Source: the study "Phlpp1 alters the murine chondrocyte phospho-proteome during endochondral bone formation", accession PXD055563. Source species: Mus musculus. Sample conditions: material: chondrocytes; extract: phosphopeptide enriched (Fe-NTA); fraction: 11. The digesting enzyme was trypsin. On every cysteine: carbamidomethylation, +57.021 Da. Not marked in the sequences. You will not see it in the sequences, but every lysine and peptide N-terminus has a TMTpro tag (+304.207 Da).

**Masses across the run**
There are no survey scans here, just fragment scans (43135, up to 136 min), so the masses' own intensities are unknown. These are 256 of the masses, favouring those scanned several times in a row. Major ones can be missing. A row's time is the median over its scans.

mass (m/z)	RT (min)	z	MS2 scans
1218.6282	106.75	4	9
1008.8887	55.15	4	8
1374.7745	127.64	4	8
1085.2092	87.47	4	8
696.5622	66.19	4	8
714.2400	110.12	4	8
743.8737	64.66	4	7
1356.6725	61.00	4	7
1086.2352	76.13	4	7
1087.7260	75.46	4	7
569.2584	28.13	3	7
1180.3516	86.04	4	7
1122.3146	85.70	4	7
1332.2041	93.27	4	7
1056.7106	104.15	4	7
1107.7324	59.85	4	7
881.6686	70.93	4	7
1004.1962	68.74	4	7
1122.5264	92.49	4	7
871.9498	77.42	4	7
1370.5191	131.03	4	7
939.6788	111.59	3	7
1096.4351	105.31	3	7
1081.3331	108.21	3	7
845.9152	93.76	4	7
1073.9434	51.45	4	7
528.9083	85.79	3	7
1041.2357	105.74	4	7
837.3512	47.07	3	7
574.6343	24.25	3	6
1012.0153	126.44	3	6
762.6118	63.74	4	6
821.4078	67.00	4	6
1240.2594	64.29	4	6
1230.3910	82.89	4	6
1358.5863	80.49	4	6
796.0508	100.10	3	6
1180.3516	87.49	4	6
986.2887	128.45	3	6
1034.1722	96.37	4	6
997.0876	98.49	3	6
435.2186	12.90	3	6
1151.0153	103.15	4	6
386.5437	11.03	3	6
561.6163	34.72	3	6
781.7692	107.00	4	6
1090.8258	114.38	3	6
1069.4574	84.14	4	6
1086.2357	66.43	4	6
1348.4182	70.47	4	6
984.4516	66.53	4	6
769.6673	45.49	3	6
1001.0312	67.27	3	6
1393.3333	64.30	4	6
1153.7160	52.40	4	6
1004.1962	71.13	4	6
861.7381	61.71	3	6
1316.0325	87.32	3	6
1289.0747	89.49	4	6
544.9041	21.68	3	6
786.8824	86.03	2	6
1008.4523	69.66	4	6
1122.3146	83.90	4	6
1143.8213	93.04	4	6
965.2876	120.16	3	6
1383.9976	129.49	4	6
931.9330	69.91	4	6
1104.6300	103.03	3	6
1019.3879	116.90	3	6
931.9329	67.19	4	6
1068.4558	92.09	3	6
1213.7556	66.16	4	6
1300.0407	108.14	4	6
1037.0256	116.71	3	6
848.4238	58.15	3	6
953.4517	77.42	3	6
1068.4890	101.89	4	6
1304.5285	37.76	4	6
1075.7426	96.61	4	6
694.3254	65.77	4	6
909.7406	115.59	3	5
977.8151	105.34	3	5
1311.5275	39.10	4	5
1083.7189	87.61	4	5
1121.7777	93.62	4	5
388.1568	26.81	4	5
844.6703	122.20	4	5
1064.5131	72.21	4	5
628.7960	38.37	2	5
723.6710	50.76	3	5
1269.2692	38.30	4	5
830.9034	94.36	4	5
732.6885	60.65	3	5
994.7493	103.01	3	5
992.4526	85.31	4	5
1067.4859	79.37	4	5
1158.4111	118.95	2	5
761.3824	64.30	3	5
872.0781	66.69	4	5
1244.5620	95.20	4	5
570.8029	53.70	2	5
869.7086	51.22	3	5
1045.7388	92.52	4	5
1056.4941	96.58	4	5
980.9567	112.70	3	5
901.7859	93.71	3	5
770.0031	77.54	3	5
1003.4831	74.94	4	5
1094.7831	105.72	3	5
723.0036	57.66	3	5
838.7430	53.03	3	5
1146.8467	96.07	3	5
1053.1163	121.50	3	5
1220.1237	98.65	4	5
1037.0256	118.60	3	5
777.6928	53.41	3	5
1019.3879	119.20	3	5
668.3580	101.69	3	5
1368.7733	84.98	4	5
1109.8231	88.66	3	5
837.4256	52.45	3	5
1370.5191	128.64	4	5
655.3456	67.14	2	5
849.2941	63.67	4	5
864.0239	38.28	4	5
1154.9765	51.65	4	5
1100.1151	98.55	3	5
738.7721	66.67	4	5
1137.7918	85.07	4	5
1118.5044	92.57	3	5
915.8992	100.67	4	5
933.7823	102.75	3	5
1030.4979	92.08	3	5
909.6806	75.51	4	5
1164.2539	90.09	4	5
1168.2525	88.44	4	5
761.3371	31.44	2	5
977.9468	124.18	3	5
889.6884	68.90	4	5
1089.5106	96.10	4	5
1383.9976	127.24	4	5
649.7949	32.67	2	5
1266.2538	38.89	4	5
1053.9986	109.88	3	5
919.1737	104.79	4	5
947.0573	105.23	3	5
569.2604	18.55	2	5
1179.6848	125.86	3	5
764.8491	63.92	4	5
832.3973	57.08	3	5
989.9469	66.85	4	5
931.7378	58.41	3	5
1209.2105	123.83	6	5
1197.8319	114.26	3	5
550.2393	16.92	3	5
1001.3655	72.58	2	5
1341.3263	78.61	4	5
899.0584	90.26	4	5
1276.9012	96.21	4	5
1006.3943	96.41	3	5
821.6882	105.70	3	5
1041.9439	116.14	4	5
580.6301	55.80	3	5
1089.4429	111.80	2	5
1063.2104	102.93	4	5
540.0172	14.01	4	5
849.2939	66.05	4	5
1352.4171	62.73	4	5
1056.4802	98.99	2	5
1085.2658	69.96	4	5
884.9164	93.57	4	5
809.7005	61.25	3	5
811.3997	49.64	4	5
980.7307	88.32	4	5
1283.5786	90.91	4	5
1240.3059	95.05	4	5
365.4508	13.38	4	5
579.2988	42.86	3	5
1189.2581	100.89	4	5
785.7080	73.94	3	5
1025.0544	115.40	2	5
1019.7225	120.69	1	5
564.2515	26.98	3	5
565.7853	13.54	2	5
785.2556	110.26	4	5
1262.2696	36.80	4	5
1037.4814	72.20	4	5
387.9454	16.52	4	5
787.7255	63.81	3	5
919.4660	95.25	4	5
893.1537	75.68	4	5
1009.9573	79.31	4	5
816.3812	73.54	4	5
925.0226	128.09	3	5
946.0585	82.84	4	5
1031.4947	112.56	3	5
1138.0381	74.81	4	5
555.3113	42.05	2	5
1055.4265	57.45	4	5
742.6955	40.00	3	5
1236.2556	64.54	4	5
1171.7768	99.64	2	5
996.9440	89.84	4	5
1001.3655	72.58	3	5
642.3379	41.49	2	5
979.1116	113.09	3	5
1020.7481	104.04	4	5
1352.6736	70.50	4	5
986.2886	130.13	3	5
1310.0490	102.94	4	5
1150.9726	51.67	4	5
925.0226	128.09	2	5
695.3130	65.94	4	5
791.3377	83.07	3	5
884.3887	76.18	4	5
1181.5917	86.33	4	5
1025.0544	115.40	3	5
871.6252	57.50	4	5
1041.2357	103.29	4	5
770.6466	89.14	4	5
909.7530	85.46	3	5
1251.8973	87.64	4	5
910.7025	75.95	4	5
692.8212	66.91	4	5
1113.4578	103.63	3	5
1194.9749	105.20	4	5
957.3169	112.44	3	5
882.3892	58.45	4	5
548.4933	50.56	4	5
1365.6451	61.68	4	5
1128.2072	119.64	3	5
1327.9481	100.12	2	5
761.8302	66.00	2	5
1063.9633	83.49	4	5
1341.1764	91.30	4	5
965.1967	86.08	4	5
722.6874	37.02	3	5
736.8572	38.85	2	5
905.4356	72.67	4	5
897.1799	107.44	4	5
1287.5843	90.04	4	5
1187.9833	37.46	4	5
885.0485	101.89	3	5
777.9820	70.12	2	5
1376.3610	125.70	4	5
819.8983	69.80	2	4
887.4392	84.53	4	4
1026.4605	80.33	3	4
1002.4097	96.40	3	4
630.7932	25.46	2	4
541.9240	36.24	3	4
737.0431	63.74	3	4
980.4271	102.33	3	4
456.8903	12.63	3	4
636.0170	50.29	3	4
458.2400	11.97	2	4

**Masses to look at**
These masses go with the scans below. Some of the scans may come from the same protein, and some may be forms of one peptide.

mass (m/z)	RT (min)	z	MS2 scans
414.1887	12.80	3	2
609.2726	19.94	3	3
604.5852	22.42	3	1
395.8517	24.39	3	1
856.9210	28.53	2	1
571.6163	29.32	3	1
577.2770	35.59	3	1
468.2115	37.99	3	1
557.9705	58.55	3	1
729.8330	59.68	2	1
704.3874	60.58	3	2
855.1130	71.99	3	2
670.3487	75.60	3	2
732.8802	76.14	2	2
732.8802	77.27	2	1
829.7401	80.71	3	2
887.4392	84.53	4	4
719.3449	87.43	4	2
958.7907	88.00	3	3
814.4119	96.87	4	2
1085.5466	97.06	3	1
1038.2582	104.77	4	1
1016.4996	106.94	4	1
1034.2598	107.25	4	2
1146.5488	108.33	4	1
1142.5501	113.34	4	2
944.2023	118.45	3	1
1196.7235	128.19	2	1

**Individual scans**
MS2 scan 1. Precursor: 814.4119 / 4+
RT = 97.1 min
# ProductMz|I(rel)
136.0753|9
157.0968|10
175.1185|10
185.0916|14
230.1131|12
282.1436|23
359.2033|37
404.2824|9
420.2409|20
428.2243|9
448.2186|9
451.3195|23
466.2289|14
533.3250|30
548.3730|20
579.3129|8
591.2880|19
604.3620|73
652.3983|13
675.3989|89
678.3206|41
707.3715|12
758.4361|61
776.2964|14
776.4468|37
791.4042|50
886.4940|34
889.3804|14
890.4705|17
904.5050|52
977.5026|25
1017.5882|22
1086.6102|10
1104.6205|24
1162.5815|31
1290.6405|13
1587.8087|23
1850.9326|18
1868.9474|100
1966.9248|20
Best match: DLAATQISPSPPSPSIQGQSVLSYS[Phospho]PSR (confidence 0.99)
Protein: Transmembrane protein 209 (Tmem209, Q8BRG8)
Peak identities: 1868.9474 (y18-H3PO4), 675.3989 (b4), 604.3620 (b3), 758.4361 (b5-H2O), 904.5050 (b6), 791.4042 (y7-H3PO4), 678.3206 (y6-H3PO4), 359.2033 (y3), 776.4468 (b5), 886.4940 (b6-H2O), 1162.5815 (y11-H3PO4), 533.3250 (b2), 977.5026 (y9-H3PO4), 1104.6205 (b8), 1587.8087 (y15-H3PO4), 282.1436 (internal PSP), 1017.5882 (b7), 420.2409 (b1), 1966.9248 (y18), 591.2880 (y5-H3PO4), 890.4705 (y8-H3PO4), 466.2289 (internal PSPPS), 889.3804 (y7), 776.2964 (y6), 185.0916 (internal SP), 230.1131 (internal TQ), 175.1185 (y1), 1086.6102 (b8-H2O), 157.0968 (internal SP-CO), 428.2243 (y4-H3PO4), 136.0753 (imm Y), 579.3129 (internal PPSPSI)

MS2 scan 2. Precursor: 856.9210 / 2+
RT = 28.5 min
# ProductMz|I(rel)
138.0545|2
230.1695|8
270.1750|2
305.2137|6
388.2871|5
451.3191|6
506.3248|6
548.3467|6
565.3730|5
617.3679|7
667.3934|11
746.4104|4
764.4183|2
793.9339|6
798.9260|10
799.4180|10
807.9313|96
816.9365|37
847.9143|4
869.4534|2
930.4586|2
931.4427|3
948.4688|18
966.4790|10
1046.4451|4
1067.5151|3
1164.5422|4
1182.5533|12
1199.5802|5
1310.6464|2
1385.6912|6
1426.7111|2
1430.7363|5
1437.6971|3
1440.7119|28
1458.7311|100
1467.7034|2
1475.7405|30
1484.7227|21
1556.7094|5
Best match: SRS[Phospho]ESDSEK (confidence 0.85) or SRSES[Phospho]DSEK (confidence 0.10)
Protein: E3 ubiquitin-protein ligase MSL2 (Msl2, Q69ZF8)
Peak identities for the first candidate: 807.9313 (p-H3PO4++), 948.4688 (b6-H3PO4), 667.3934 (y3), 617.3679 (b3-H3PO4), 305.2137 (tag ion), 451.3191 (y1), 548.3467 (b2), 847.9143 (p-H2O++), 746.4104 (b4-H3PO4), 1164.5422 (b8-H3PO4), 1046.4451 (b6), 1067.5151 (y7-H3PO4), 869.4534 (y5)

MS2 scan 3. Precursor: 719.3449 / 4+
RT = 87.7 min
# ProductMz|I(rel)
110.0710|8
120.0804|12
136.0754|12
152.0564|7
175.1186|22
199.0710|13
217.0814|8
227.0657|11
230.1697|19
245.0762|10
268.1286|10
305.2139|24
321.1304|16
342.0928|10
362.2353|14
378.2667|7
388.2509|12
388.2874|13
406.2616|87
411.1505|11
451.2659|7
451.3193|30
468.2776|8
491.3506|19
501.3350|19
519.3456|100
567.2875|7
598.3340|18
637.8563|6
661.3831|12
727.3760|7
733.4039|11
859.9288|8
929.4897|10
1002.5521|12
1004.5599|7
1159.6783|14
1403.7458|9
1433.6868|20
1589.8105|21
Best match: TLPS[Phospho]EDEEGEEDKEFYLR (confidence 0.99)
Protein: Isoform 2 of Nesprin-1 (Syne1, Q6ZWR6-2) (or a close relative)
Peak identities: 519.3456 (b2), 406.2616 (b1), 305.2139 (tag ion), 175.1186 (y1), 1589.8105 (y10), 491.3506 (a2), 501.3350 (b2-H2O), 598.3340 (y4), 1159.6783 (y6), 120.0804 (imm F), 136.0754 (imm Y), 227.0657 (internal ED-H2O), 929.4897 (b6-H3PO4), 245.0762 (internal ED), 1403.7458 (y8), 217.0814 (internal ED-CO), 859.9288 (y11++), 378.2667 (a1), 727.3760 (y5), 451.2659 (y3), 637.8563 (y7++)

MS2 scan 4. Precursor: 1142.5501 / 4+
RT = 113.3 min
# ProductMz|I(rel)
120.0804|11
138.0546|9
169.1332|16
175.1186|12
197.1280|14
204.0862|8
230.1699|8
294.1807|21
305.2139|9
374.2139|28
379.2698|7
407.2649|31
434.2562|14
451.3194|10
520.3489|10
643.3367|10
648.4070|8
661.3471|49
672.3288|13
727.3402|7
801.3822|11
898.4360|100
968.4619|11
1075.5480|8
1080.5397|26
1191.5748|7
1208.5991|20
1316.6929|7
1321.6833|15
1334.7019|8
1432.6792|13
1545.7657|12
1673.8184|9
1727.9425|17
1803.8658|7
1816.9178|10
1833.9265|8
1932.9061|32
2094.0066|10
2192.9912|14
Best match: EASS[Phospho]PPTHIQLQEEMEPVEGPAPPVLIQLS[Phospho]PPNTDAGAR (confidence 0.55) or EAS[Phospho]SPPTHIQLQEEMEPVEGPAPPVLIQLS[Phospho]PPNTDAGAR (confidence 0.30)
Protein: Apoptotic chromatin condensation inducer in the nucleus (Acin1, Q9JIX8)
Peak identities for the first candidate: 898.4360 (y9), 661.3471 (b4-H3PO4), 407.2649 (internal PPVL), 374.2139 (y4), 1080.5397 (y11-H3PO4), 294.1807 (internal PPV), 1208.5991 (y12-H3PO4), 1727.9425 (y17-H3PO4), 169.1332 (internal PV-CO), 1321.6833 (y13-H3PO4), 434.2562 (b1), 197.1280 (internal PV), 1432.6792 (b10), 175.1186 (y1), 1545.7657 (b11), 801.3822 (y8), 2094.0066 (b16-H3PO4), 520.3489 (internal PPVLI), 305.2139 (tag ion), 1673.8184 (b12), 648.4070 (internal PPVLIQ), 1833.9265 (b14-H3PO4), 1334.7019 (b10-H3PO4)

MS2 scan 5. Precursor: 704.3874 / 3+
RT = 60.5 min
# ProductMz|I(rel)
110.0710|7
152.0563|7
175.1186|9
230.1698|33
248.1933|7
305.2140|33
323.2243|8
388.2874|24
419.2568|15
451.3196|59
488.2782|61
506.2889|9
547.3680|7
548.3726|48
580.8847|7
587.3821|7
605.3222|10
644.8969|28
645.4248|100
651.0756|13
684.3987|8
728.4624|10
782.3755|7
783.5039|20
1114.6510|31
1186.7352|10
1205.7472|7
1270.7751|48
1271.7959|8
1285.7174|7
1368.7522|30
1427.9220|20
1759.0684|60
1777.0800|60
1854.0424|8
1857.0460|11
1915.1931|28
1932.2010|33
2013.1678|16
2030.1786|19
Best match: NS[Phospho]PVAKT[Phospho]PPK (confidence 0.99)
Protein: Eukaryotic translation initiation factor 4E-binding protein 1 (Eif4ebp1, Q60876)
Peak identities: 645.4248 (y3), 488.2782 (b2-H3PO4), 451.3196 (y1), 548.3726 (y2), 305.2140 (tag ion), 1368.7522 (b7-H3PO4), 1427.9220 (y8-H3PO4), 419.2568 (b1), 728.4624 (y4-H3PO4), 684.3987 (b4-H3PO4), 580.8847 (y5-H3PO4++), 782.3755 (b4), 1285.7174 (b6)

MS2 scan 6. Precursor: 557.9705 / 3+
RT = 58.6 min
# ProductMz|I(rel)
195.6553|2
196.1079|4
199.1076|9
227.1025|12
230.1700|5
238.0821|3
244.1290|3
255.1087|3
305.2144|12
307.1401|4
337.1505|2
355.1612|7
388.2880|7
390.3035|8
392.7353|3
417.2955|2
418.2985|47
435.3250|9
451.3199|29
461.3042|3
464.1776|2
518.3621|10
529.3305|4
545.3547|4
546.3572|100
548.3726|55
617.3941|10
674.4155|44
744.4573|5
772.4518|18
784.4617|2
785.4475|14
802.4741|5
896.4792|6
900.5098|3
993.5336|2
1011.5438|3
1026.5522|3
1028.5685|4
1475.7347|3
Best match: LQPEQGS[Phospho]PK (confidence 0.99)
Protein: Apoptotic chromatin condensation inducer in the nucleus (Acin1, Q9JIX8)
Peak identities: 546.3572 (b2), 548.3726 (y2), 418.2985 (b1), 674.4155 (y4-H3PO4), 451.3199 (y1), 772.4518 (b4), 227.1025 (internal PE), 305.2144 (tag ion), 518.3621 (a2), 617.3941 (y3-H3PO4), 199.1076 (internal PE-CO), 390.3035 (a1), 355.1612 (internal QPE), 744.4573 (a4), 802.4741 (y5-H3PO4), 529.3305 (b2-NH3), 1028.5685 (y7-H3PO4), 1026.5522 (b7-H3PO4), 900.5098 (b5), 337.1505 (internal QPE-H2O)

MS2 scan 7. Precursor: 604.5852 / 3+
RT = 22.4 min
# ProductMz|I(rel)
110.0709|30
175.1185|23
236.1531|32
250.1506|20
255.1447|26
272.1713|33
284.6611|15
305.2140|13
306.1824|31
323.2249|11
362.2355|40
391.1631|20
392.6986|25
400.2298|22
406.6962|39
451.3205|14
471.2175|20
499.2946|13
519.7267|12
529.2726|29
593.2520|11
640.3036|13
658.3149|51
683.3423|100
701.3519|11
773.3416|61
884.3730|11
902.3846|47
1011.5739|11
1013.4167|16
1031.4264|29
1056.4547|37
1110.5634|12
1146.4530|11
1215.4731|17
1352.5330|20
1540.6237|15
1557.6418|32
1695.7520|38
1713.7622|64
Best match: GHS[Phospho]DEEDEEQPR (confidence 0.99)
Protein: DDB1- and CUL4-associated factor 8 (Dcaf8, Q8N7N5)
Peak identities: 683.3423 (b4-H3PO4), 773.3416 (y6), 658.3149 (y5), 902.3846 (y7), 362.2355 (b1), 406.6962 (b5-H3PO4++), 1056.4547 (b7-H3PO4), 272.1713 (y2), 110.0709 (imm H), 529.2726 (y4), 1031.4264 (y8), 255.1447 (y2-NH3), 175.1185 (y1), 400.2298 (y3), 1352.5330 (y11-H3PO4), 391.1631 (b4++), 250.1506 (b2++), 471.2175 (b6-H3PO4++), 1215.4731 (y10-H3PO4), 1013.4167 (y8-H2O), 284.6611 (b3-H3PO4++), 640.3036 (y5-H2O), 499.2946 (b2), 305.2140 (tag ion), 1146.4530 (y9), 884.3730 (y7-H2O), 593.2520 (b8-H3PO4++)

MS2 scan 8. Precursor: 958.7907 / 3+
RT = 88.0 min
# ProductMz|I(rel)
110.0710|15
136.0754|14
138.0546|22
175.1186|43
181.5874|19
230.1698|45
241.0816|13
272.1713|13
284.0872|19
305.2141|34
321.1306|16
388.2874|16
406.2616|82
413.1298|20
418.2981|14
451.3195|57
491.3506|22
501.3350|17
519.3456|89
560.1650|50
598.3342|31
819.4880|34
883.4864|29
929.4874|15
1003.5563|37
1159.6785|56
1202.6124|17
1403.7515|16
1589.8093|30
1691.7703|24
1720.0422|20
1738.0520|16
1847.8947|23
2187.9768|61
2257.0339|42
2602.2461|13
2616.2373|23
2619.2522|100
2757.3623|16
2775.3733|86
Same neutral mass as scan 3, at another charge and at about the same time. Shared peaks include scan 3's b1, b2, y1, y4, y6, y8 and y10.
Best match: TLPS[Phospho]EDEEGEEDKEFYLR (confidence 0.90)
Protein: Isoform 2 of Nesprin-1 (Syne1, Q6ZWR6-2) (or a close relative)
Peak identities: 519.3456 (b2), 406.2616 (b1), 1159.6785 (y6), 175.1186 (y1), 305.2141 (tag ion), 598.3342 (y4), 1589.8093 (y10), 1847.8947 (y12), 491.3506 (a2), 501.3350 (b2-H2O), 1403.7515 (y8), 929.4874 (b6-H3PO4), 136.0754 (imm Y), 2602.2461 (b17-H3PO4)

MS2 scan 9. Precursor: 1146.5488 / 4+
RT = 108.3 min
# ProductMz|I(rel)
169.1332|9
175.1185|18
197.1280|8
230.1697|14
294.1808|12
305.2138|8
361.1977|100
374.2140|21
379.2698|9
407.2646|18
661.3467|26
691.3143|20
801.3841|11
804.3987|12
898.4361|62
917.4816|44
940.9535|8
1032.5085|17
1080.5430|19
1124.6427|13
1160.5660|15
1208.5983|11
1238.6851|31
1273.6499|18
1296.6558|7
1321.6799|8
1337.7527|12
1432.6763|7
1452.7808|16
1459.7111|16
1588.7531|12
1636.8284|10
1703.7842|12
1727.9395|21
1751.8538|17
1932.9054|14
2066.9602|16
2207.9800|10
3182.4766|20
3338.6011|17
Best match: EASS[Phospho]PPTHIQLQEEM[Oxidation]EPVEGPAPPVLIQLS[Phospho]PPNTDAGAR (confidence 0.65) or EAS[Phospho]SPPTHIQLQEEM[Oxidation]EPVEGPAPPVLIQLS[Phospho]PPNTDAGAR (confidence 0.25)
Protein: Apoptotic chromatin condensation inducer in the nucleus (Acin1, Q9JIX8)
Peak identities for the first candidate: 898.4361 (y9), 661.3467 (b4-H3PO4), 1727.9395 (y17-H3PO4), 374.2140 (y4), 1080.5430 (y11-H3PO4), 175.1185 (y1), 407.2646 (internal PPVL), 2066.9602 (y38-NH3++), 294.1808 (internal PPV), 801.3841 (y8), 1208.5983 (y12-H3PO4), 2207.9800 (b16), 305.2138 (tag ion), 1321.6799 (y13-H3PO4), 1432.6763 (b10)

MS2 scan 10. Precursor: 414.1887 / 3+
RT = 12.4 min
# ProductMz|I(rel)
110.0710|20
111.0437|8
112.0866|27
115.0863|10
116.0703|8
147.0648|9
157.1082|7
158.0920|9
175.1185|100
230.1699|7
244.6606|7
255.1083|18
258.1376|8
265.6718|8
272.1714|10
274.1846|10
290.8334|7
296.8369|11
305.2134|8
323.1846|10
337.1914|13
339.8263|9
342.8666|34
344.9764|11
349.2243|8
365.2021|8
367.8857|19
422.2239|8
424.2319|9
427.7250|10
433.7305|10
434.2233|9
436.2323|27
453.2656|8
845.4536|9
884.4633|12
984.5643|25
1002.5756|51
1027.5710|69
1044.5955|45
Best match: no peptide assigned

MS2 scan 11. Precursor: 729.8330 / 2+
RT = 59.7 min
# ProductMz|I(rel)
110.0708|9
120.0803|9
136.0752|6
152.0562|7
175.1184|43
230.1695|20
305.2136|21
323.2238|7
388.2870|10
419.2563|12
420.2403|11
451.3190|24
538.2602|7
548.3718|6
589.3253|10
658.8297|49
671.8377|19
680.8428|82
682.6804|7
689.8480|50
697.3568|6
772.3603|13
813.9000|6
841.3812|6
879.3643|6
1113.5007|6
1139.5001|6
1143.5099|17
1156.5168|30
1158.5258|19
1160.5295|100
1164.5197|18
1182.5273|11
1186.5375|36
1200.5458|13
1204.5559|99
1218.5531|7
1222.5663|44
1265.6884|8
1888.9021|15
Best match: NTS[Phospho]YASFER (confidence 0.90) or NT[Phospho]SYASFER (confidence 0.10)
Protein: Death-associated protein kinase 3 (Dapk3, O54784)
Peak identities for the first candidate: 680.8428 (p-H3PO4++), 175.1184 (y1), 305.2136 (tag ion), 772.3603 (y6), 419.2563 (b1), 589.3253 (b3-H3PO4), 120.0803 (imm F), 538.2602 (y4), 841.3812 (y7-H3PO4), 136.0752 (imm Y)

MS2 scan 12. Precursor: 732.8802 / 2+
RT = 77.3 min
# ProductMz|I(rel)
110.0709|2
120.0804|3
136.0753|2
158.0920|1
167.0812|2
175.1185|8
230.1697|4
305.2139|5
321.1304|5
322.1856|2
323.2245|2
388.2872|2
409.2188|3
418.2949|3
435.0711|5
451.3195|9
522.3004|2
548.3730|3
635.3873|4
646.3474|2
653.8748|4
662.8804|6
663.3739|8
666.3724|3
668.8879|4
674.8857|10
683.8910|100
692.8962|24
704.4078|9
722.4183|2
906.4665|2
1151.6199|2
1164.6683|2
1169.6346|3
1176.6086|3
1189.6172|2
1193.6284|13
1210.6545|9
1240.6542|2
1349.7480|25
Best match: RSDS[Phospho]LLSFR (confidence 0.99)
Protein: CDC42 effector protein 1 (Cdc42ep1, A0A0R4J0S1)
Peak identities: 683.8910 (p-H3PO4++), 704.4078 (y6-H3PO4), 663.3739 (b3), 175.1185 (y1), 305.2139 (tag ion), 635.3873 (y5), 120.0804 (imm F), 409.2188 (y3), 522.3004 (y4), 322.1856 (y2), 906.4665 (y8-H3PO4), 646.3474 (b3-NH3), 158.0920 (y1-NH3)

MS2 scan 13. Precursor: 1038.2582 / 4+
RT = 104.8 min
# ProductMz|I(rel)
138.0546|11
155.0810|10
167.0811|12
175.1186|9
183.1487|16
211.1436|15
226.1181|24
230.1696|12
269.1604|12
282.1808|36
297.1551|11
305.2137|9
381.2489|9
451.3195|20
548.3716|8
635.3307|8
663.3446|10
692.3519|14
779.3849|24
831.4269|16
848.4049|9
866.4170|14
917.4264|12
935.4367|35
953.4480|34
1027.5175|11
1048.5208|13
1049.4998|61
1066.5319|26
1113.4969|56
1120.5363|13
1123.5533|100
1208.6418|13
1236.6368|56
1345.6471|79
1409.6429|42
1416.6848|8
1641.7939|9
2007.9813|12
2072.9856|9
Best match: ENSGSSSIGIPIAVPTPS[Phospho]PPTAGPAAPGAAPGSQYGTM[Oxidation]TR (confidence 0.50) or ENSGSSSIGIPIAVPT[Phospho]PSPPTAGPAAPGAAPGSQYGTM[Oxidation]TR (confidence 0.30) or ENSGSSSIGIPIAVPTPSPPT[Phospho]AGPAAPGAAPGSQYGTM[Oxidation]TR (confidence 0.05)
Protein: Abl interactor 1 (Abi1, Q8CBW3)
Peak identities for the first candidate: 1123.5533 (b9), 1345.6471 (y14-CH4SO), 1049.4998 (b8-NH3), 1113.4969 (y10), 1236.6368 (b10), 1409.6429 (y14), 282.1808 (internal PIA), 935.4367 (b7-H2O), 953.4480 (b7), 1066.5319 (b8), 226.1181 (internal AGP), 779.3849 (b5), 183.1487 (internal IP-CO), 211.1436 (internal IP), 866.4170 (b6), 692.3519 (b4), 1048.5208 (b8-H2O), 1120.5363 (y11-CH4SO), 1208.6418 (a10), 2007.9813 (y22-CH4SO), 297.1551 (internal AGPA), 155.0810 (internal GP), 381.2489 (internal IGIP), 175.1186 (y1), 848.4049 (b6-H2O), 1641.7939 (y18-CH4SO), 305.2137 (tag ion), 1416.6848 (y15-CH4SO), 635.3307 (b3)

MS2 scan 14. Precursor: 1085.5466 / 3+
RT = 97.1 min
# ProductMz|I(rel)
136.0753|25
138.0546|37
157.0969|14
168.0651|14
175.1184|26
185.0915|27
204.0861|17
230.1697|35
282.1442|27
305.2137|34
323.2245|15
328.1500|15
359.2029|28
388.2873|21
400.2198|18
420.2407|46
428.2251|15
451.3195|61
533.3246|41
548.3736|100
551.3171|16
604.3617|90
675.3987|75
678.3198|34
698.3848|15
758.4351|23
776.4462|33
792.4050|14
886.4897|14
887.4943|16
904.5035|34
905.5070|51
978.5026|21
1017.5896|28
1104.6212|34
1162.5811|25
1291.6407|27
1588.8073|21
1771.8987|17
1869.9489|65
The same neutral mass as scan 1, at another charge and at about the same time. Shared peaks include scan 1's b3, b4, b5, b6, b7, b8, y1 and y3.
Best match: DLAATQISPSPPSPSIQGQSVLSYS[Phospho]PSR (confidence 0.95)
Protein: Transmembrane protein 209 (Tmem209, Q8BRG8)
Peak identities: 604.3617 (b3), 675.3987 (b4), 420.2407 (b1), 533.3246 (b2), 305.2137 (tag ion), 904.5035 (b6), 1104.6212 (b8), 678.3198 (y6-H3PO4), 776.4462 (b5), 1017.5896 (b7), 359.2029 (y3), 282.1442 (internal PSP), 185.0915 (internal SP), 175.1184 (y1), 136.0753 (imm Y), 1162.5811 (y11-H3PO4), 758.4351 (b5-H2O), 1771.8987 (y17-H3PO4), 887.4943 (b6-H2O 13C), 428.2251 (y4-H3PO4), 886.4897 (b6-H2O), 157.0969 (internal SP-CO)

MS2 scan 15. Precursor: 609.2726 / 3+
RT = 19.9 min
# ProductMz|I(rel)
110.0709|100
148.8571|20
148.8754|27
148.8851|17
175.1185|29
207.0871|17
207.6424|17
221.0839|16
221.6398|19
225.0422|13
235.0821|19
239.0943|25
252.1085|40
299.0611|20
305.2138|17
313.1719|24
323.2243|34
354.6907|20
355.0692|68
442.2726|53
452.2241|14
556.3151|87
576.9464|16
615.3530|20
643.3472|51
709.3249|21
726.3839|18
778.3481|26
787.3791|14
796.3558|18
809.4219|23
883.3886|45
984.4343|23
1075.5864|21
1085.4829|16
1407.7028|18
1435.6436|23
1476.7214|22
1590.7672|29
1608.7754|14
Best match: HNSTTSSTSS[Phospho]GGYR (confidence 0.55) or HNSTTSSTS[Phospho]SGGYR (confidence 0.25) or HNSTTSST[Phospho]SSGGYR (confidence 0.15)
Protein: Abl interactor 1 (Abi1, Q8CBW3)
Peak identities for the first candidate: 110.0709 (imm H), 556.3151 (b2), 442.2726 (b1), 643.3472 (b3), 883.3886 (y9-H3PO4), 175.1185 (y1), 313.1719 (b3-H2O++), 984.4343 (y10-H3PO4), 709.3249 (y7-H3PO4), 615.3530 (a3), 221.6398 (b1++), 796.3558 (y8-H3PO4), 726.3839 (b4-H2O), 305.2138 (tag ion), 1085.4829 (y11-H3PO4), 452.2241 (y4)

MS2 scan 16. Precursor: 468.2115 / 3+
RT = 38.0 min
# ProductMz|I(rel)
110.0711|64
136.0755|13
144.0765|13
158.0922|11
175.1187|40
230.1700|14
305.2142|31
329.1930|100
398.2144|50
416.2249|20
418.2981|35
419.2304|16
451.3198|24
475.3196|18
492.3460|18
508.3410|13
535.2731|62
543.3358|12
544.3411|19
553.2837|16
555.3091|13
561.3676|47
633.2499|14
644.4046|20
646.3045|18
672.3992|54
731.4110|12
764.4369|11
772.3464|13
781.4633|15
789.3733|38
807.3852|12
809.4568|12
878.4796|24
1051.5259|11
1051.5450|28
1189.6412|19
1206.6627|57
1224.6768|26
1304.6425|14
Best match: LGS[Phospho]QHS[Phospho]PGR (confidence 0.99)
Protein: Abl interactor 1 (Abi1, Q8CBW3)
Peak identities: 329.1930 (y3), 110.0711 (imm H), 535.2731 (y5-H3PO4), 672.3992 (b4-H3PO4), 398.2144 (y4-H3PO4), 175.1187 (y1), 418.2981 (b1), 305.2142 (tag ion), 544.3411 (b3-H3PO4), 475.3196 (b2), 633.2499 (y5), 809.4568 (b5-H3PO4), 158.0922 (y1-NH3)

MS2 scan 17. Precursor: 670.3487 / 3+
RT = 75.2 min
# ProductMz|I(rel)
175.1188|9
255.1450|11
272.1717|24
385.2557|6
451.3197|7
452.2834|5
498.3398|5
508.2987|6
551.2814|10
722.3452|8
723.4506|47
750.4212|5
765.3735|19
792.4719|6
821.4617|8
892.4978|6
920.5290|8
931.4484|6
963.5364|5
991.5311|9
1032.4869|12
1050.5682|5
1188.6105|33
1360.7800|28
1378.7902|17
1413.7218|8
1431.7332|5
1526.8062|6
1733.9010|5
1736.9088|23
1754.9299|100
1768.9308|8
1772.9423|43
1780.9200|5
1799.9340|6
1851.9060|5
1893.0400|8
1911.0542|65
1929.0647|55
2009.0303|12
Best match: MDGNLRQS[Phospho]PQLLPR (confidence 0.99)
Protein: Metaxin (Mtx3, D3YTP3)
Peak identities: 723.4506 (y6), 1188.6105 (b8-H3PO4), 1360.7800 (y12-H3PO4), 272.1717 (y2), 2009.0303 (p), 255.1450 (y2-NH3), 551.2814 (b2), 991.5311 (b6), 175.1188 (y1), 1413.7218 (b10-H3PO4), 722.3452 (b4), 920.5290 (y8-H3PO4), 1526.8062 (b11-H3PO4), 385.2557 (y3), 792.4719 (y7-H3PO4), 963.5364 (a6), 498.3398 (y4), 452.2834 (internal PQLL)

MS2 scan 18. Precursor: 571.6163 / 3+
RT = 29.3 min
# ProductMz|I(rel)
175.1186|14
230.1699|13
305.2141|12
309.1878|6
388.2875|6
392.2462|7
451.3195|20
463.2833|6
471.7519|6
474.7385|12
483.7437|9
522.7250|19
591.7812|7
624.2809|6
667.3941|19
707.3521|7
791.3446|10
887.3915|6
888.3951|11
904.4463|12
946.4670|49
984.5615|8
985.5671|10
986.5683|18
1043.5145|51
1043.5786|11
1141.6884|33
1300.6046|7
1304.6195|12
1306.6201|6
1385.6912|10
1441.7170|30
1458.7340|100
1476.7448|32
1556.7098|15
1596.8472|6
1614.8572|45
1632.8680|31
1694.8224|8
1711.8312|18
Best match: SRS[Phospho]ESDSEK (confidence 0.80) or SRSES[Phospho]DSEK (confidence 0.10)
Protein: E3 ubiquitin-protein ligase MSL2 (Msl2, Q69ZF8)
Peak identities for the first candidate: 451.3195 (y1), 667.3941 (y3), 305.2141 (tag ion), 474.7385 (b6-H3PO4++), 392.2462 (b1), 309.1878 (b3-H3PO4++)

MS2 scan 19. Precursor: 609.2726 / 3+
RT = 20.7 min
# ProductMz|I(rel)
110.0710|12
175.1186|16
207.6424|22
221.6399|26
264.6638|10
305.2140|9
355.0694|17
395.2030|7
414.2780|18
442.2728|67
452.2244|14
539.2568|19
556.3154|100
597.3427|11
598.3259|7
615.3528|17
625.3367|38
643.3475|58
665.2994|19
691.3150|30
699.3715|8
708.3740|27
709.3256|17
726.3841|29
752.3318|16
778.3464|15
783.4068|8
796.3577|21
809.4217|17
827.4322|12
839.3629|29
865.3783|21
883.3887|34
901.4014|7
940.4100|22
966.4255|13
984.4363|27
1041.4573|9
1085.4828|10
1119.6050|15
Best match: HNSTTSSTS[Phospho]SGGYR (confidence 0.70) or HNSTTSST[Phospho]SSGGYR (confidence 0.20)
Protein: Abl interactor 1 (Abi1, Q8CBW3)
Peak identities for the first candidate: 556.3154 (b2), 442.2728 (b1), 643.3475 (b3), 625.3367 (b3-H2O), 883.3887 (y9-H3PO4), 726.3841 (b4-H2O), 984.4363 (y10-H3PO4), 221.6399 (b1++), 796.3577 (y8-H3PO4), 539.2568 (y5), 414.2780 (a1), 615.3528 (a3), 709.3256 (y7-H3PO4), 175.1186 (y1), 452.2244 (y4), 110.0710 (imm H), 827.4322 (b5-H2O), 1085.4828 (y11-H3PO4), 305.2140 (tag ion), 395.2030 (y3)

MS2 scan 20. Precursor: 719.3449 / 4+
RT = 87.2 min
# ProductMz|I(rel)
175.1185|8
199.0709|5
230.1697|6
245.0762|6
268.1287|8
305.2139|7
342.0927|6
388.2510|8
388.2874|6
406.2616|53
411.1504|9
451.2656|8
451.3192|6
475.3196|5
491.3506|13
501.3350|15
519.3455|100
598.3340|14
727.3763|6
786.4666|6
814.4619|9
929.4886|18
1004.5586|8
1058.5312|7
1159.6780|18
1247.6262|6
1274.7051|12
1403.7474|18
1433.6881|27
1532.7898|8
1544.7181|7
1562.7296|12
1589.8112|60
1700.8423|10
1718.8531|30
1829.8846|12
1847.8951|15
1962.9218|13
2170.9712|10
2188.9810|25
The same precursor as scan 3. Shared peaks include that scan's b2, y1, y3, y4, y5, y6, y8 and y10.
Best match: TLPS[Phospho]EDEEGEEDKEFYLR (confidence 0.99)
Protein: Isoform 2 of Nesprin-1 (Syne1, Q6ZWR6-2) (or a close relative)
Peak identities: 519.3455 (b2), 1589.8112 (y10), 406.2616 (b1), 1718.8531 (y11), 1403.7474 (y8), 929.4886 (b6-H3PO4), 1159.6780 (y6), 1847.8951 (y12), 501.3350 (b2-H2O), 598.3340 (y4), 491.3506 (a2), 1962.9218 (y13), 1274.7051 (y7), 1829.8846 (y12-H2O), 1700.8423 (y11-H2O), 814.4619 (b5-H3PO4), 1532.7898 (y9), 451.2656 (y3), 175.1185 (y1), 305.2139 (tag ion), 1058.5312 (b7-H3PO4), 727.3763 (y5), 245.0762 (internal ED)

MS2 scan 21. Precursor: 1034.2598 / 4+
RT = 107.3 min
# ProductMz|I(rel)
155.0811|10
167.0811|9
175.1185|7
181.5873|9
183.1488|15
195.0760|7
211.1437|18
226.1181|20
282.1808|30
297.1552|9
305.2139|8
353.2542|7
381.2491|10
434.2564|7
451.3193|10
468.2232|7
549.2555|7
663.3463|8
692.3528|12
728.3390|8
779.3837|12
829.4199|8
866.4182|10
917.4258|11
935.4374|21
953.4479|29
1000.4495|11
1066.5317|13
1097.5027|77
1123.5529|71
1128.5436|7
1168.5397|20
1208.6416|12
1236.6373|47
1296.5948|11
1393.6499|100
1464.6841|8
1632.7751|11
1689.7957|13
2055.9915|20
Best match: ENSGSSSIGIPIAVPTPS[Phospho]PPTAGPAAPGAAPGSQYGTMTR (confidence 0.55) or ENSGSSSIGIPIAVPT[Phospho]PSPPTAGPAAPGAAPGSQYGTMTR (confidence 0.35)
Protein: Abl interactor 1 (Abi1, Q8CBW3)
Peak identities for the first candidate: 1393.6499 (y14), 1097.5027 (y10), 1123.5529 (b9), 1236.6373 (b10), 282.1808 (internal PIA), 953.4479 (b7), 935.4374 (b7-H2O), 1168.5397 (y11), 226.1181 (internal AGP), 2055.9915 (y22), 211.1437 (internal IP), 183.1488 (internal IP-CO), 1066.5317 (b8), 1689.7957 (y18), 692.3528 (b4), 779.3837 (b5), 1208.6416 (a10), 1296.5948 (y13), 1632.7751 (y17), 1000.4495 (y9), 155.0811 (internal GP), 866.4182 (b6), 381.2491 (internal IGIP), 297.1552 (internal AGPA), 1464.6841 (y15), 728.3390 (y6), 305.2139 (tag ion), 175.1185 (y1), 549.2555 (y10++), 434.2564 (b1)

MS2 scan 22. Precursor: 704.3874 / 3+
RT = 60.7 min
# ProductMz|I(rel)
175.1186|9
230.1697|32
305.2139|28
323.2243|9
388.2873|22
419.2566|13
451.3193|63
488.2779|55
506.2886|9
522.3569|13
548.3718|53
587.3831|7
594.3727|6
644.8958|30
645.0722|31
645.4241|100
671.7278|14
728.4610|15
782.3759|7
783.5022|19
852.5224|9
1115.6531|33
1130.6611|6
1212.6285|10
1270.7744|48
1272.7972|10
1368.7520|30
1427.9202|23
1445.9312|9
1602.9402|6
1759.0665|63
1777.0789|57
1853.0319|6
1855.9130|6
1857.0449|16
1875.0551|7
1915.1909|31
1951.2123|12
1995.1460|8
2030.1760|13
The same precursor as scan 5 and at about the same time. Recurring here: scan 5's b1, b4, y1, y2 and y3.
Best match: NS[Phospho]PVAKT[Phospho]PPK (confidence 0.99)
Protein: Eukaryotic translation initiation factor 4E-binding protein 1 (Eif4ebp1, Q60876)
Peak identities: 645.4241 (y3), 451.3193 (y1), 488.2779 (b2-H3PO4), 548.3718 (y2), 1368.7520 (b7-H3PO4), 305.2139 (tag ion), 1427.9202 (y8-H3PO4), 728.4610 (y4-H3PO4), 671.7278 (p-H3PO4+++), 419.2566 (b1), 782.3759 (b4), 594.3727 (b6-H3PO4++)

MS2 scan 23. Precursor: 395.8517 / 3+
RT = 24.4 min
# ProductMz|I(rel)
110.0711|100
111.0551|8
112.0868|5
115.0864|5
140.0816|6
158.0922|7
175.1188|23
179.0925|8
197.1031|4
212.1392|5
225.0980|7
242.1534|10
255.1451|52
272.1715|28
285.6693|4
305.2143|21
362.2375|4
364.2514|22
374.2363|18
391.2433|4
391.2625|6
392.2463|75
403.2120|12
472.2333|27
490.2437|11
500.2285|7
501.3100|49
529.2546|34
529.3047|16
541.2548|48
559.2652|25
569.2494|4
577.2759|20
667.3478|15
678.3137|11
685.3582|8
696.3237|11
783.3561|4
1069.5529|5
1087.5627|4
Best match: SHS[Phospho]SMPR (confidence 0.65) or SHSS[Phospho]MPR (confidence 0.30)
Protein: Death-associated protein kinase 3 (Dapk3, O54784)
Peak identities for the first candidate: 110.0711 (imm H), 392.2463 (b1), 255.1451 (y2-NH3), 501.3100 (a2), 272.1715 (y2), 472.2333 (y4-H2O), 559.2652 (y5-H3PO4), 175.1188 (y1), 364.2514 (a1), 305.2143 (tag ion), 529.3047 (b2), 403.2120 (y3), 696.3237 (y6-H3PO4), 490.2437 (y4), 685.3582 (b4-H3PO4), 158.0922 (y1-NH3), 112.0868 (imm R-NH3)

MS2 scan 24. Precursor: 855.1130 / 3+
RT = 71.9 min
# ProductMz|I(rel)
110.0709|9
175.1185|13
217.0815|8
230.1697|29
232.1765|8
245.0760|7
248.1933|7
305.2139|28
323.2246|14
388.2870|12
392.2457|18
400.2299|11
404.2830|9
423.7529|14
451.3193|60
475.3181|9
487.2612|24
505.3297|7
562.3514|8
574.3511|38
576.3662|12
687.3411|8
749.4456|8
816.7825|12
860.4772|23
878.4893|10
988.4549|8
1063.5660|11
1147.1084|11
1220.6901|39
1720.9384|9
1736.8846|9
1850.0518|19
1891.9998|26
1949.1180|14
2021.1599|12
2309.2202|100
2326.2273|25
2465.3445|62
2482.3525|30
Best match: SLS[Phospho]PLSGTTDTKAESPAGR (confidence 0.98)
Protein: Apoptotic chromatin condensation inducer in the nucleus (Acin1, Q9JIX8)
Peak identities: 1220.6901 (y9), 574.3511 (b3-H3PO4), 305.2139 (tag ion), 1891.9998 (y16), 487.2612 (y5), 1850.0518 (b13-H3PO4), 392.2457 (b1), 175.1185 (y1), 400.2299 (y4), 687.3411 (y7), 505.3297 (b2)

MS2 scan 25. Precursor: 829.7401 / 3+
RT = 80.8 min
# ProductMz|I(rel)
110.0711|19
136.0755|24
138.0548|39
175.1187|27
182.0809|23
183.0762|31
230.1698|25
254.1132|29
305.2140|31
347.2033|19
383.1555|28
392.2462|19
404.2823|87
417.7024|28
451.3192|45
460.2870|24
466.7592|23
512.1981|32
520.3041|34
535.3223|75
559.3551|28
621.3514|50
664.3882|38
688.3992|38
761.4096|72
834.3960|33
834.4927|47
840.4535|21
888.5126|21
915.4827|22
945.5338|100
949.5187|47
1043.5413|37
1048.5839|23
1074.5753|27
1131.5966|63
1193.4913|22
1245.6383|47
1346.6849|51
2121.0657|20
Best match: SQTAS[Phospho]PGQTNGEGSLEVLATR (confidence 0.98)
Protein: PDZ and LIM domain protein 2 (Pdlim2, Q8R1G6)
Peak identities: 945.5338 (y9), 761.4096 (b5-H3PO4), 1131.5966 (y11), 1346.6849 (y13), 621.3514 (b3), 1245.6383 (y12), 688.3992 (y6), 1043.5413 (b8-H3PO4), 520.3041 (b2), 305.2140 (tag ion), 559.3551 (y5), 175.1187 (y1), 1074.5753 (y10), 460.2870 (y4), 915.4827 (b7-H3PO4), 888.5126 (y8), 392.2462 (b1), 347.2033 (y3)

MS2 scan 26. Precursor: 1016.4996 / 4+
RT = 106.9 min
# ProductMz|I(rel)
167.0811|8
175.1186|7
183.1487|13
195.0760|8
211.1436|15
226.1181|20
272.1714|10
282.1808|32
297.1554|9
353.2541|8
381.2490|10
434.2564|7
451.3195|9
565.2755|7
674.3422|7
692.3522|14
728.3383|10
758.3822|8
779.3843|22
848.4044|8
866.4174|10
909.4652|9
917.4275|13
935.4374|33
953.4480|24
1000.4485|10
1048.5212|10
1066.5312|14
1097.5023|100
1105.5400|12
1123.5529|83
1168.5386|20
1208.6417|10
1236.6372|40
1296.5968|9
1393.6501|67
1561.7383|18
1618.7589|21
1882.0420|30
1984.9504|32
Best match: ENSGSSSIGIPIAVPTPS[Phospho]PPTAGPAPGAAPGSQYGTMTR (confidence 0.60) or ENSGSSSIGIPIAVPT[Phospho]PSPPTAGPAPGAAPGSQYGTMTR (confidence 0.35)
Protein: a variant or close relative of Abl interactor 1 (Abi1, Q8CBW3)
Peak identities for the first candidate: 1097.5023 (y10), 1123.5529 (b9), 1393.6501 (y14), 1236.6372 (b10), 935.4374 (b7-H2O), 1984.9504 (y21), 282.1808 (internal PIA), 953.4480 (b7), 779.3843 (b5), 1618.7589 (y17), 1168.5386 (y11), 226.1181 (internal AGP), 1561.7383 (y16), 211.1436 (internal IP), 1066.5312 (b8), 692.3522 (b4), 183.1487 (internal IP-CO), 1105.5400 (b9-H2O), 866.4174 (b6), 1000.4485 (y9), 1048.5212 (b8-H2O), 1208.6417 (a10), 728.3383 (y6), 381.2490 (internal IGIP), 1296.5968 (y13), 297.1554 (internal AGPA), 848.4044 (b6-H2O), 175.1186 (y1), 674.3422 (b4-H2O), 434.2564 (b1), 565.2755 (y5)

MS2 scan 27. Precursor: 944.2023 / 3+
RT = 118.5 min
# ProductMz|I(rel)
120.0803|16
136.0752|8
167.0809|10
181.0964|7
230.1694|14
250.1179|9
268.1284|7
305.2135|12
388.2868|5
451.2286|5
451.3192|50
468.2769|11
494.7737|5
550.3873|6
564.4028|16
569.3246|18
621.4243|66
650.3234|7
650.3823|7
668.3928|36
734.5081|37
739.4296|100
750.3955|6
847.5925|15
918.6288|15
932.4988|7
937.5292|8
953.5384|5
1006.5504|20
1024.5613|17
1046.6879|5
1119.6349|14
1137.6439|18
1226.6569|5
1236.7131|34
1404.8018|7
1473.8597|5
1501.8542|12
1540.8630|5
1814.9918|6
Best match: YTVAPTSLVVS[Phospho]PGQQALLGLK (confidence 0.99)
Protein: Transmembrane protein 209 (Tmem209, Q8BRG8)
Peak identities: 739.4296 (b4), 621.4243 (y3), 451.3192 (y1), 734.5081 (y4), 668.3928 (b3), 1236.7131 (b9), 1006.5504 (b7-H2O), 569.3246 (b2), 1137.6439 (b8), 1024.5613 (b7), 564.4028 (y2), 847.5925 (y5), 918.6288 (y6), 1119.6349 (b8-H2O), 305.2135 (tag ion), 1501.8542 (b12-H3PO4), 468.2769 (b1), 937.5292 (b6), 136.0752 (imm Y), 650.3823 (b3-H2O), 1404.8018 (b11-H3PO4), 1814.9918 (b15-H3PO4), 1046.6879 (y7)

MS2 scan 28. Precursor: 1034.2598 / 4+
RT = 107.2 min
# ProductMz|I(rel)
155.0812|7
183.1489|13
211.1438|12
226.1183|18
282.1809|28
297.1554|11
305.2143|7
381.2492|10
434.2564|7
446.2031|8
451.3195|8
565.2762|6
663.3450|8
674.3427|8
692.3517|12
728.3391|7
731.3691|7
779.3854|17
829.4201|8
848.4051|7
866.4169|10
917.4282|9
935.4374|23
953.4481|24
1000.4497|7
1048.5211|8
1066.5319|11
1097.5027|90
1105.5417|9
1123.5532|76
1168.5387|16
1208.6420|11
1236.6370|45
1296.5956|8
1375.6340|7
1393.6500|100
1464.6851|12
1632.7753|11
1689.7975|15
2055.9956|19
Best match: ENSGSSSIGIPIAVPTPS[Phospho]PPTAGPAAPGAAPGSQYGTMTR (confidence 0.55) or ENSGSSSIGIPIAVPT[Phospho]PSPPTAGPAAPGAAPGSQYGTMTR (confidence 0.35)
Protein: Abl interactor 1 (Abi1, Q8CBW3)
Peak identities for the first candidate: 1393.6500 (y14), 1097.5027 (y10), 1123.5532 (b9), 1236.6370 (b10), 282.1809 (internal PIA), 953.4481 (b7), 935.4374 (b7-H2O), 2055.9956 (y22), 226.1183 (internal AGP), 779.3854 (b5), 1168.5387 (y11), 1689.7975 (y18), 183.1489 (internal IP-CO), 1464.6851 (y15), 692.3517 (b4), 211.1438 (internal IP), 1066.5319 (b8), 1632.7753 (y17), 1208.6420 (a10), 297.1554 (internal AGPA), 866.4169 (b6), 381.2492 (internal IGIP), 1105.5417 (b9-H2O), 1296.5956 (y13), 1048.5211 (b8-H2O), 674.3427 (b4-H2O), 1000.4497 (y9), 728.3391 (y6), 434.2564 (b1), 155.0812 (internal GP), 305.2143 (tag ion), 848.4051 (b6-H2O), 1375.6340 (y14-H2O), 565.2762 (y5)

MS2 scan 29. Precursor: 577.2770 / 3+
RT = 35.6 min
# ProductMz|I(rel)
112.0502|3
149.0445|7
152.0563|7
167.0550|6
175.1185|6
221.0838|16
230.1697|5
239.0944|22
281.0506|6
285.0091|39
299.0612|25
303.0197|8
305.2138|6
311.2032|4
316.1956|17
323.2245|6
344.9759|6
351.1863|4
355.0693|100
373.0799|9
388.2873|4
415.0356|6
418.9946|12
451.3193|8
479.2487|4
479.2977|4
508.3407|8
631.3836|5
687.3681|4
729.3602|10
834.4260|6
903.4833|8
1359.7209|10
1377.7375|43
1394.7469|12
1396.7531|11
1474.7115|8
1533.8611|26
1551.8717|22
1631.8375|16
Best match: SRT[Phospho]PS[Phospho]NDGK (confidence 0.55) or S[Phospho]RTPS[Phospho]NDGK (confidence 0.35)
Protein: Mediator of RNA polymerase II transcription subunit 1 (Med1, Q925J9)
Peak identities for the first candidate: 316.1956 (b3-H3PO4++), 729.3602 (b3), 903.4833 (y6-H3PO4), 508.3407 (y2), 451.3193 (y1), 305.2138 (tag ion), 631.3836 (b3-H3PO4)

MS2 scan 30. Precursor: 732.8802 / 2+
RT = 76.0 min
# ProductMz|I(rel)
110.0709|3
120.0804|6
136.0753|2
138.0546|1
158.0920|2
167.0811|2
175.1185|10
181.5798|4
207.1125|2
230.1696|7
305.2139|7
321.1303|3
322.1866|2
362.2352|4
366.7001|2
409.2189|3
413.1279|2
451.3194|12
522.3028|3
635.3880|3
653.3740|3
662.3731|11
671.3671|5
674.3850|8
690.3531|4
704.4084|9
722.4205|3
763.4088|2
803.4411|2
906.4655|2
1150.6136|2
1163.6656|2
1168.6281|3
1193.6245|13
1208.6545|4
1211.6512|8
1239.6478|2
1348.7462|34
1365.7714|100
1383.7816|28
Best match: RSDS[Phospho]LLSFR (confidence 0.45) or RS[Phospho]DSLLSFR (confidence 0.45)
Protein: CDC42 effector protein 1 (Cdc42ep1, A0A0R4J0S1)
Peak identities for the first candidate: 175.1185 (y1), 704.4084 (y6-H3PO4), 305.2139 (tag ion), 120.0804 (imm F), 635.3880 (y5), 522.3028 (y4), 409.2189 (y3), 158.0920 (y1-NH3), 906.4655 (y8-H3PO4), 322.1866 (y2), 366.7001 (b4-H3PO4++)

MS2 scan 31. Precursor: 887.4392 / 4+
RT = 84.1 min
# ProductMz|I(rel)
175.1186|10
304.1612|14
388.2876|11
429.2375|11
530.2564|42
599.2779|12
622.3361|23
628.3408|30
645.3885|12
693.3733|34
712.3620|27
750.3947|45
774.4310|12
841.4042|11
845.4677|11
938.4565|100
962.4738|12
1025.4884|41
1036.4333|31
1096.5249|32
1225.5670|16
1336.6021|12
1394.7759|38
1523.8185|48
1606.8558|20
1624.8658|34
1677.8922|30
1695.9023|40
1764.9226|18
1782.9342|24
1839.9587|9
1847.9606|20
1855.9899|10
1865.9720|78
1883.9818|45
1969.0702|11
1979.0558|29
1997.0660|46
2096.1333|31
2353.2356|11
Best match: TSEAGPDKETASTLVQEASPELS[Phospho]PEER (confidence 0.99)
Protein: Cholesin (Chlsn, Q9CXL3)
Peak identities: 938.4565 (y8-H3PO4), 1865.9720 (b13-H2O), 1523.8185 (b9), 1997.0660 (b14), 750.3947 (b5), 1883.9818 (b13), 530.2564 (y4), 1025.4884 (y9-H3PO4), 1695.9023 (b11), 1394.7759 (b8), 693.3733 (b4), 1624.8658 (b10), 1096.5249 (y10-H3PO4), 2096.1333 (b15), 1036.4333 (y8), 1677.8922 (b11-H2O), 1979.0558 (b14-H2O), 712.3620 (y6-H3PO4), 1782.9342 (b12), 622.3361 (b3), 1606.8558 (b10-H2O), 1764.9226 (b12-H2O), 1225.5670 (y11-H3PO4), 304.1612 (y2), 645.3885 (internal PDK), 599.2779 (y5-H3PO4), 774.4310 (internal PDKE), 962.4738 (b7), 1969.0702 (a14), 841.4042 (y7-H3PO4), 2353.2356 (b17), 1855.9899 (a13), 175.1186 (y1)

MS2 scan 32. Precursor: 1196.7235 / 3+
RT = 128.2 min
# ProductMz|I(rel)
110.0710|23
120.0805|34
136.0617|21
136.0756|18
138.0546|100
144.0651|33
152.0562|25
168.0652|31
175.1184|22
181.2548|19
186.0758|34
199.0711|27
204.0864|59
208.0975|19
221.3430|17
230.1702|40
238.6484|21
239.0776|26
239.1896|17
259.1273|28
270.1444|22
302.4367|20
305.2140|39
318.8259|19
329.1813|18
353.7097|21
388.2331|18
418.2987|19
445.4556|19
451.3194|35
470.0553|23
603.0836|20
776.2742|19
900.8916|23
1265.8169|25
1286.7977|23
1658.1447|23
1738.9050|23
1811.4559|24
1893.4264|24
Best match: not identified

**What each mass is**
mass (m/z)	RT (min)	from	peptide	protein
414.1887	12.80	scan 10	unassigned	-
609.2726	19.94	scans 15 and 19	HNSTTSSTS[Phospho]SGGYR (site uncertain)	Abi1
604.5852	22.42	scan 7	GHS[Phospho]DEEDEEQPR	Dcaf8
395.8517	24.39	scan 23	SHS[Phospho]SMPR (site uncertain)	Dapk3
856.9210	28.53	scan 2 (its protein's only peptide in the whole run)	SRS[Phospho]ESDSEK (site uncertain)	Msl2 (rests on one peptide)
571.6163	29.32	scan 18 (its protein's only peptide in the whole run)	SRS[Phospho]ESDSEK (site uncertain)	Msl2 (rests on one peptide)
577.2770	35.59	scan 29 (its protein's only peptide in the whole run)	SRT[Phospho]PS[Phospho]NDGK (site uncertain)	Med1 (rests on one peptide)
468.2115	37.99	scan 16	LGS[Phospho]QHS[Phospho]PGR	Abi1
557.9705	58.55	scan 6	LQPEQGS[Phospho]PK	Acin1
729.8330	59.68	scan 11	NTS[Phospho]YASFER (site uncertain)	Dapk3
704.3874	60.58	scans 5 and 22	NS[Phospho]PVAKT[Phospho]PPK	Eif4ebp1
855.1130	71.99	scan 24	SLS[Phospho]PLSGTTDTKAESPAGR	Acin1
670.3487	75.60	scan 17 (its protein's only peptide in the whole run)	MDGNLRQS[Phospho]PQLLPR	Mtx3 (rests on one peptide)
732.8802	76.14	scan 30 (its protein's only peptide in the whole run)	RSDS[Phospho]LLSFR (site uncertain)	Cdc42ep1 (rests on one peptide)
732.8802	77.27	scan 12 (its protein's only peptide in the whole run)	RSDS[Phospho]LLSFR	Cdc42ep1 (rests on one peptide)
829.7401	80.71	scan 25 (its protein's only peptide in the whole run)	SQTAS[Phospho]PGQTNGEGSLEVLATR	Pdlim2 (rests on one peptide)
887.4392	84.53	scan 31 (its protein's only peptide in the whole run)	TSEAGPDKETASTLVQEASPELS[Phospho]PEER	Chlsn (rests on one peptide)
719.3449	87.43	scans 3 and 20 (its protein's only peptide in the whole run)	TLPS[Phospho]EDEEGEEDKEFYLR	Syne1 (or a close relative) (rests on one peptide)
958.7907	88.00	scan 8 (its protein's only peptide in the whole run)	TLPS[Phospho]EDEEGEEDKEFYLR	Syne1 (or a close relative) (rests on one peptide)
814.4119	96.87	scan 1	DLAATQISPSPPSPSIQGQSVLSYS[Phospho]PSR	Tmem209
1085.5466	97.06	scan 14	DLAATQISPSPPSPSIQGQSVLSYS[Phospho]PSR	Tmem209
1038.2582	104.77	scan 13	ENSGSSSIGIPIAVPTPS[Phospho]PPTAGPAAPGAAPGSQYGTM[Oxidation]TR (site uncertain)	Abi1
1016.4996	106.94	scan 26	ENSGSSSIGIPIAVPTPS[Phospho]PPTAGPAPGAAPGSQYGTMTR (site uncertain)	a variant or close relative of Abi1
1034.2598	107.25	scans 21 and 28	ENSGSSSIGIPIAVPTPS[Phospho]PPTAGPAAPGAAPGSQYGTMTR (site uncertain)	Abi1
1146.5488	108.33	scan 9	EASS[Phospho]PPTHIQLQEEM[Oxidation]EPVEGPAPPVLIQLS[Phospho]PPNTDAGAR (site uncertain)	Acin1
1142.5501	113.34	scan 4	EASS[Phospho]PPTHIQLQEEMEPVEGPAPPVLIQLS[Phospho]PPNTDAGAR (site uncertain)	Acin1
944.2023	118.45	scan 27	YTVAPTSLVVS[Phospho]PGQQALLGLK	Tmem209
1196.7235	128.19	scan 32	unassigned	-

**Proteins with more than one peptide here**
- Scans 1, 14 and 27: 2 peptides of Transmembrane protein 209 (Tmem209, Q8BRG8). These scans cover residues 88-108 and 119-146 of its 561 residues.
- Scans 4, 6, 9 and 24: 3 peptides of Apoptotic chromatin condensation inducer in the nucleus (Acin1, Q9JIX8). These scans cover residues 425-463, 477-495 and 723-731 of its 1338 residues.
- Scans 11 and 23: 2 peptides of Death-associated protein kinase 3 (Dapk3, O54784). These scans cover residues 304-319 of its 448 residues.
- Scans 13, 15, 16, 19, 21, 26 and 28: 4 peptides of Abl interactor 1 (Abi1, Q8CBW3) or of its close relatives.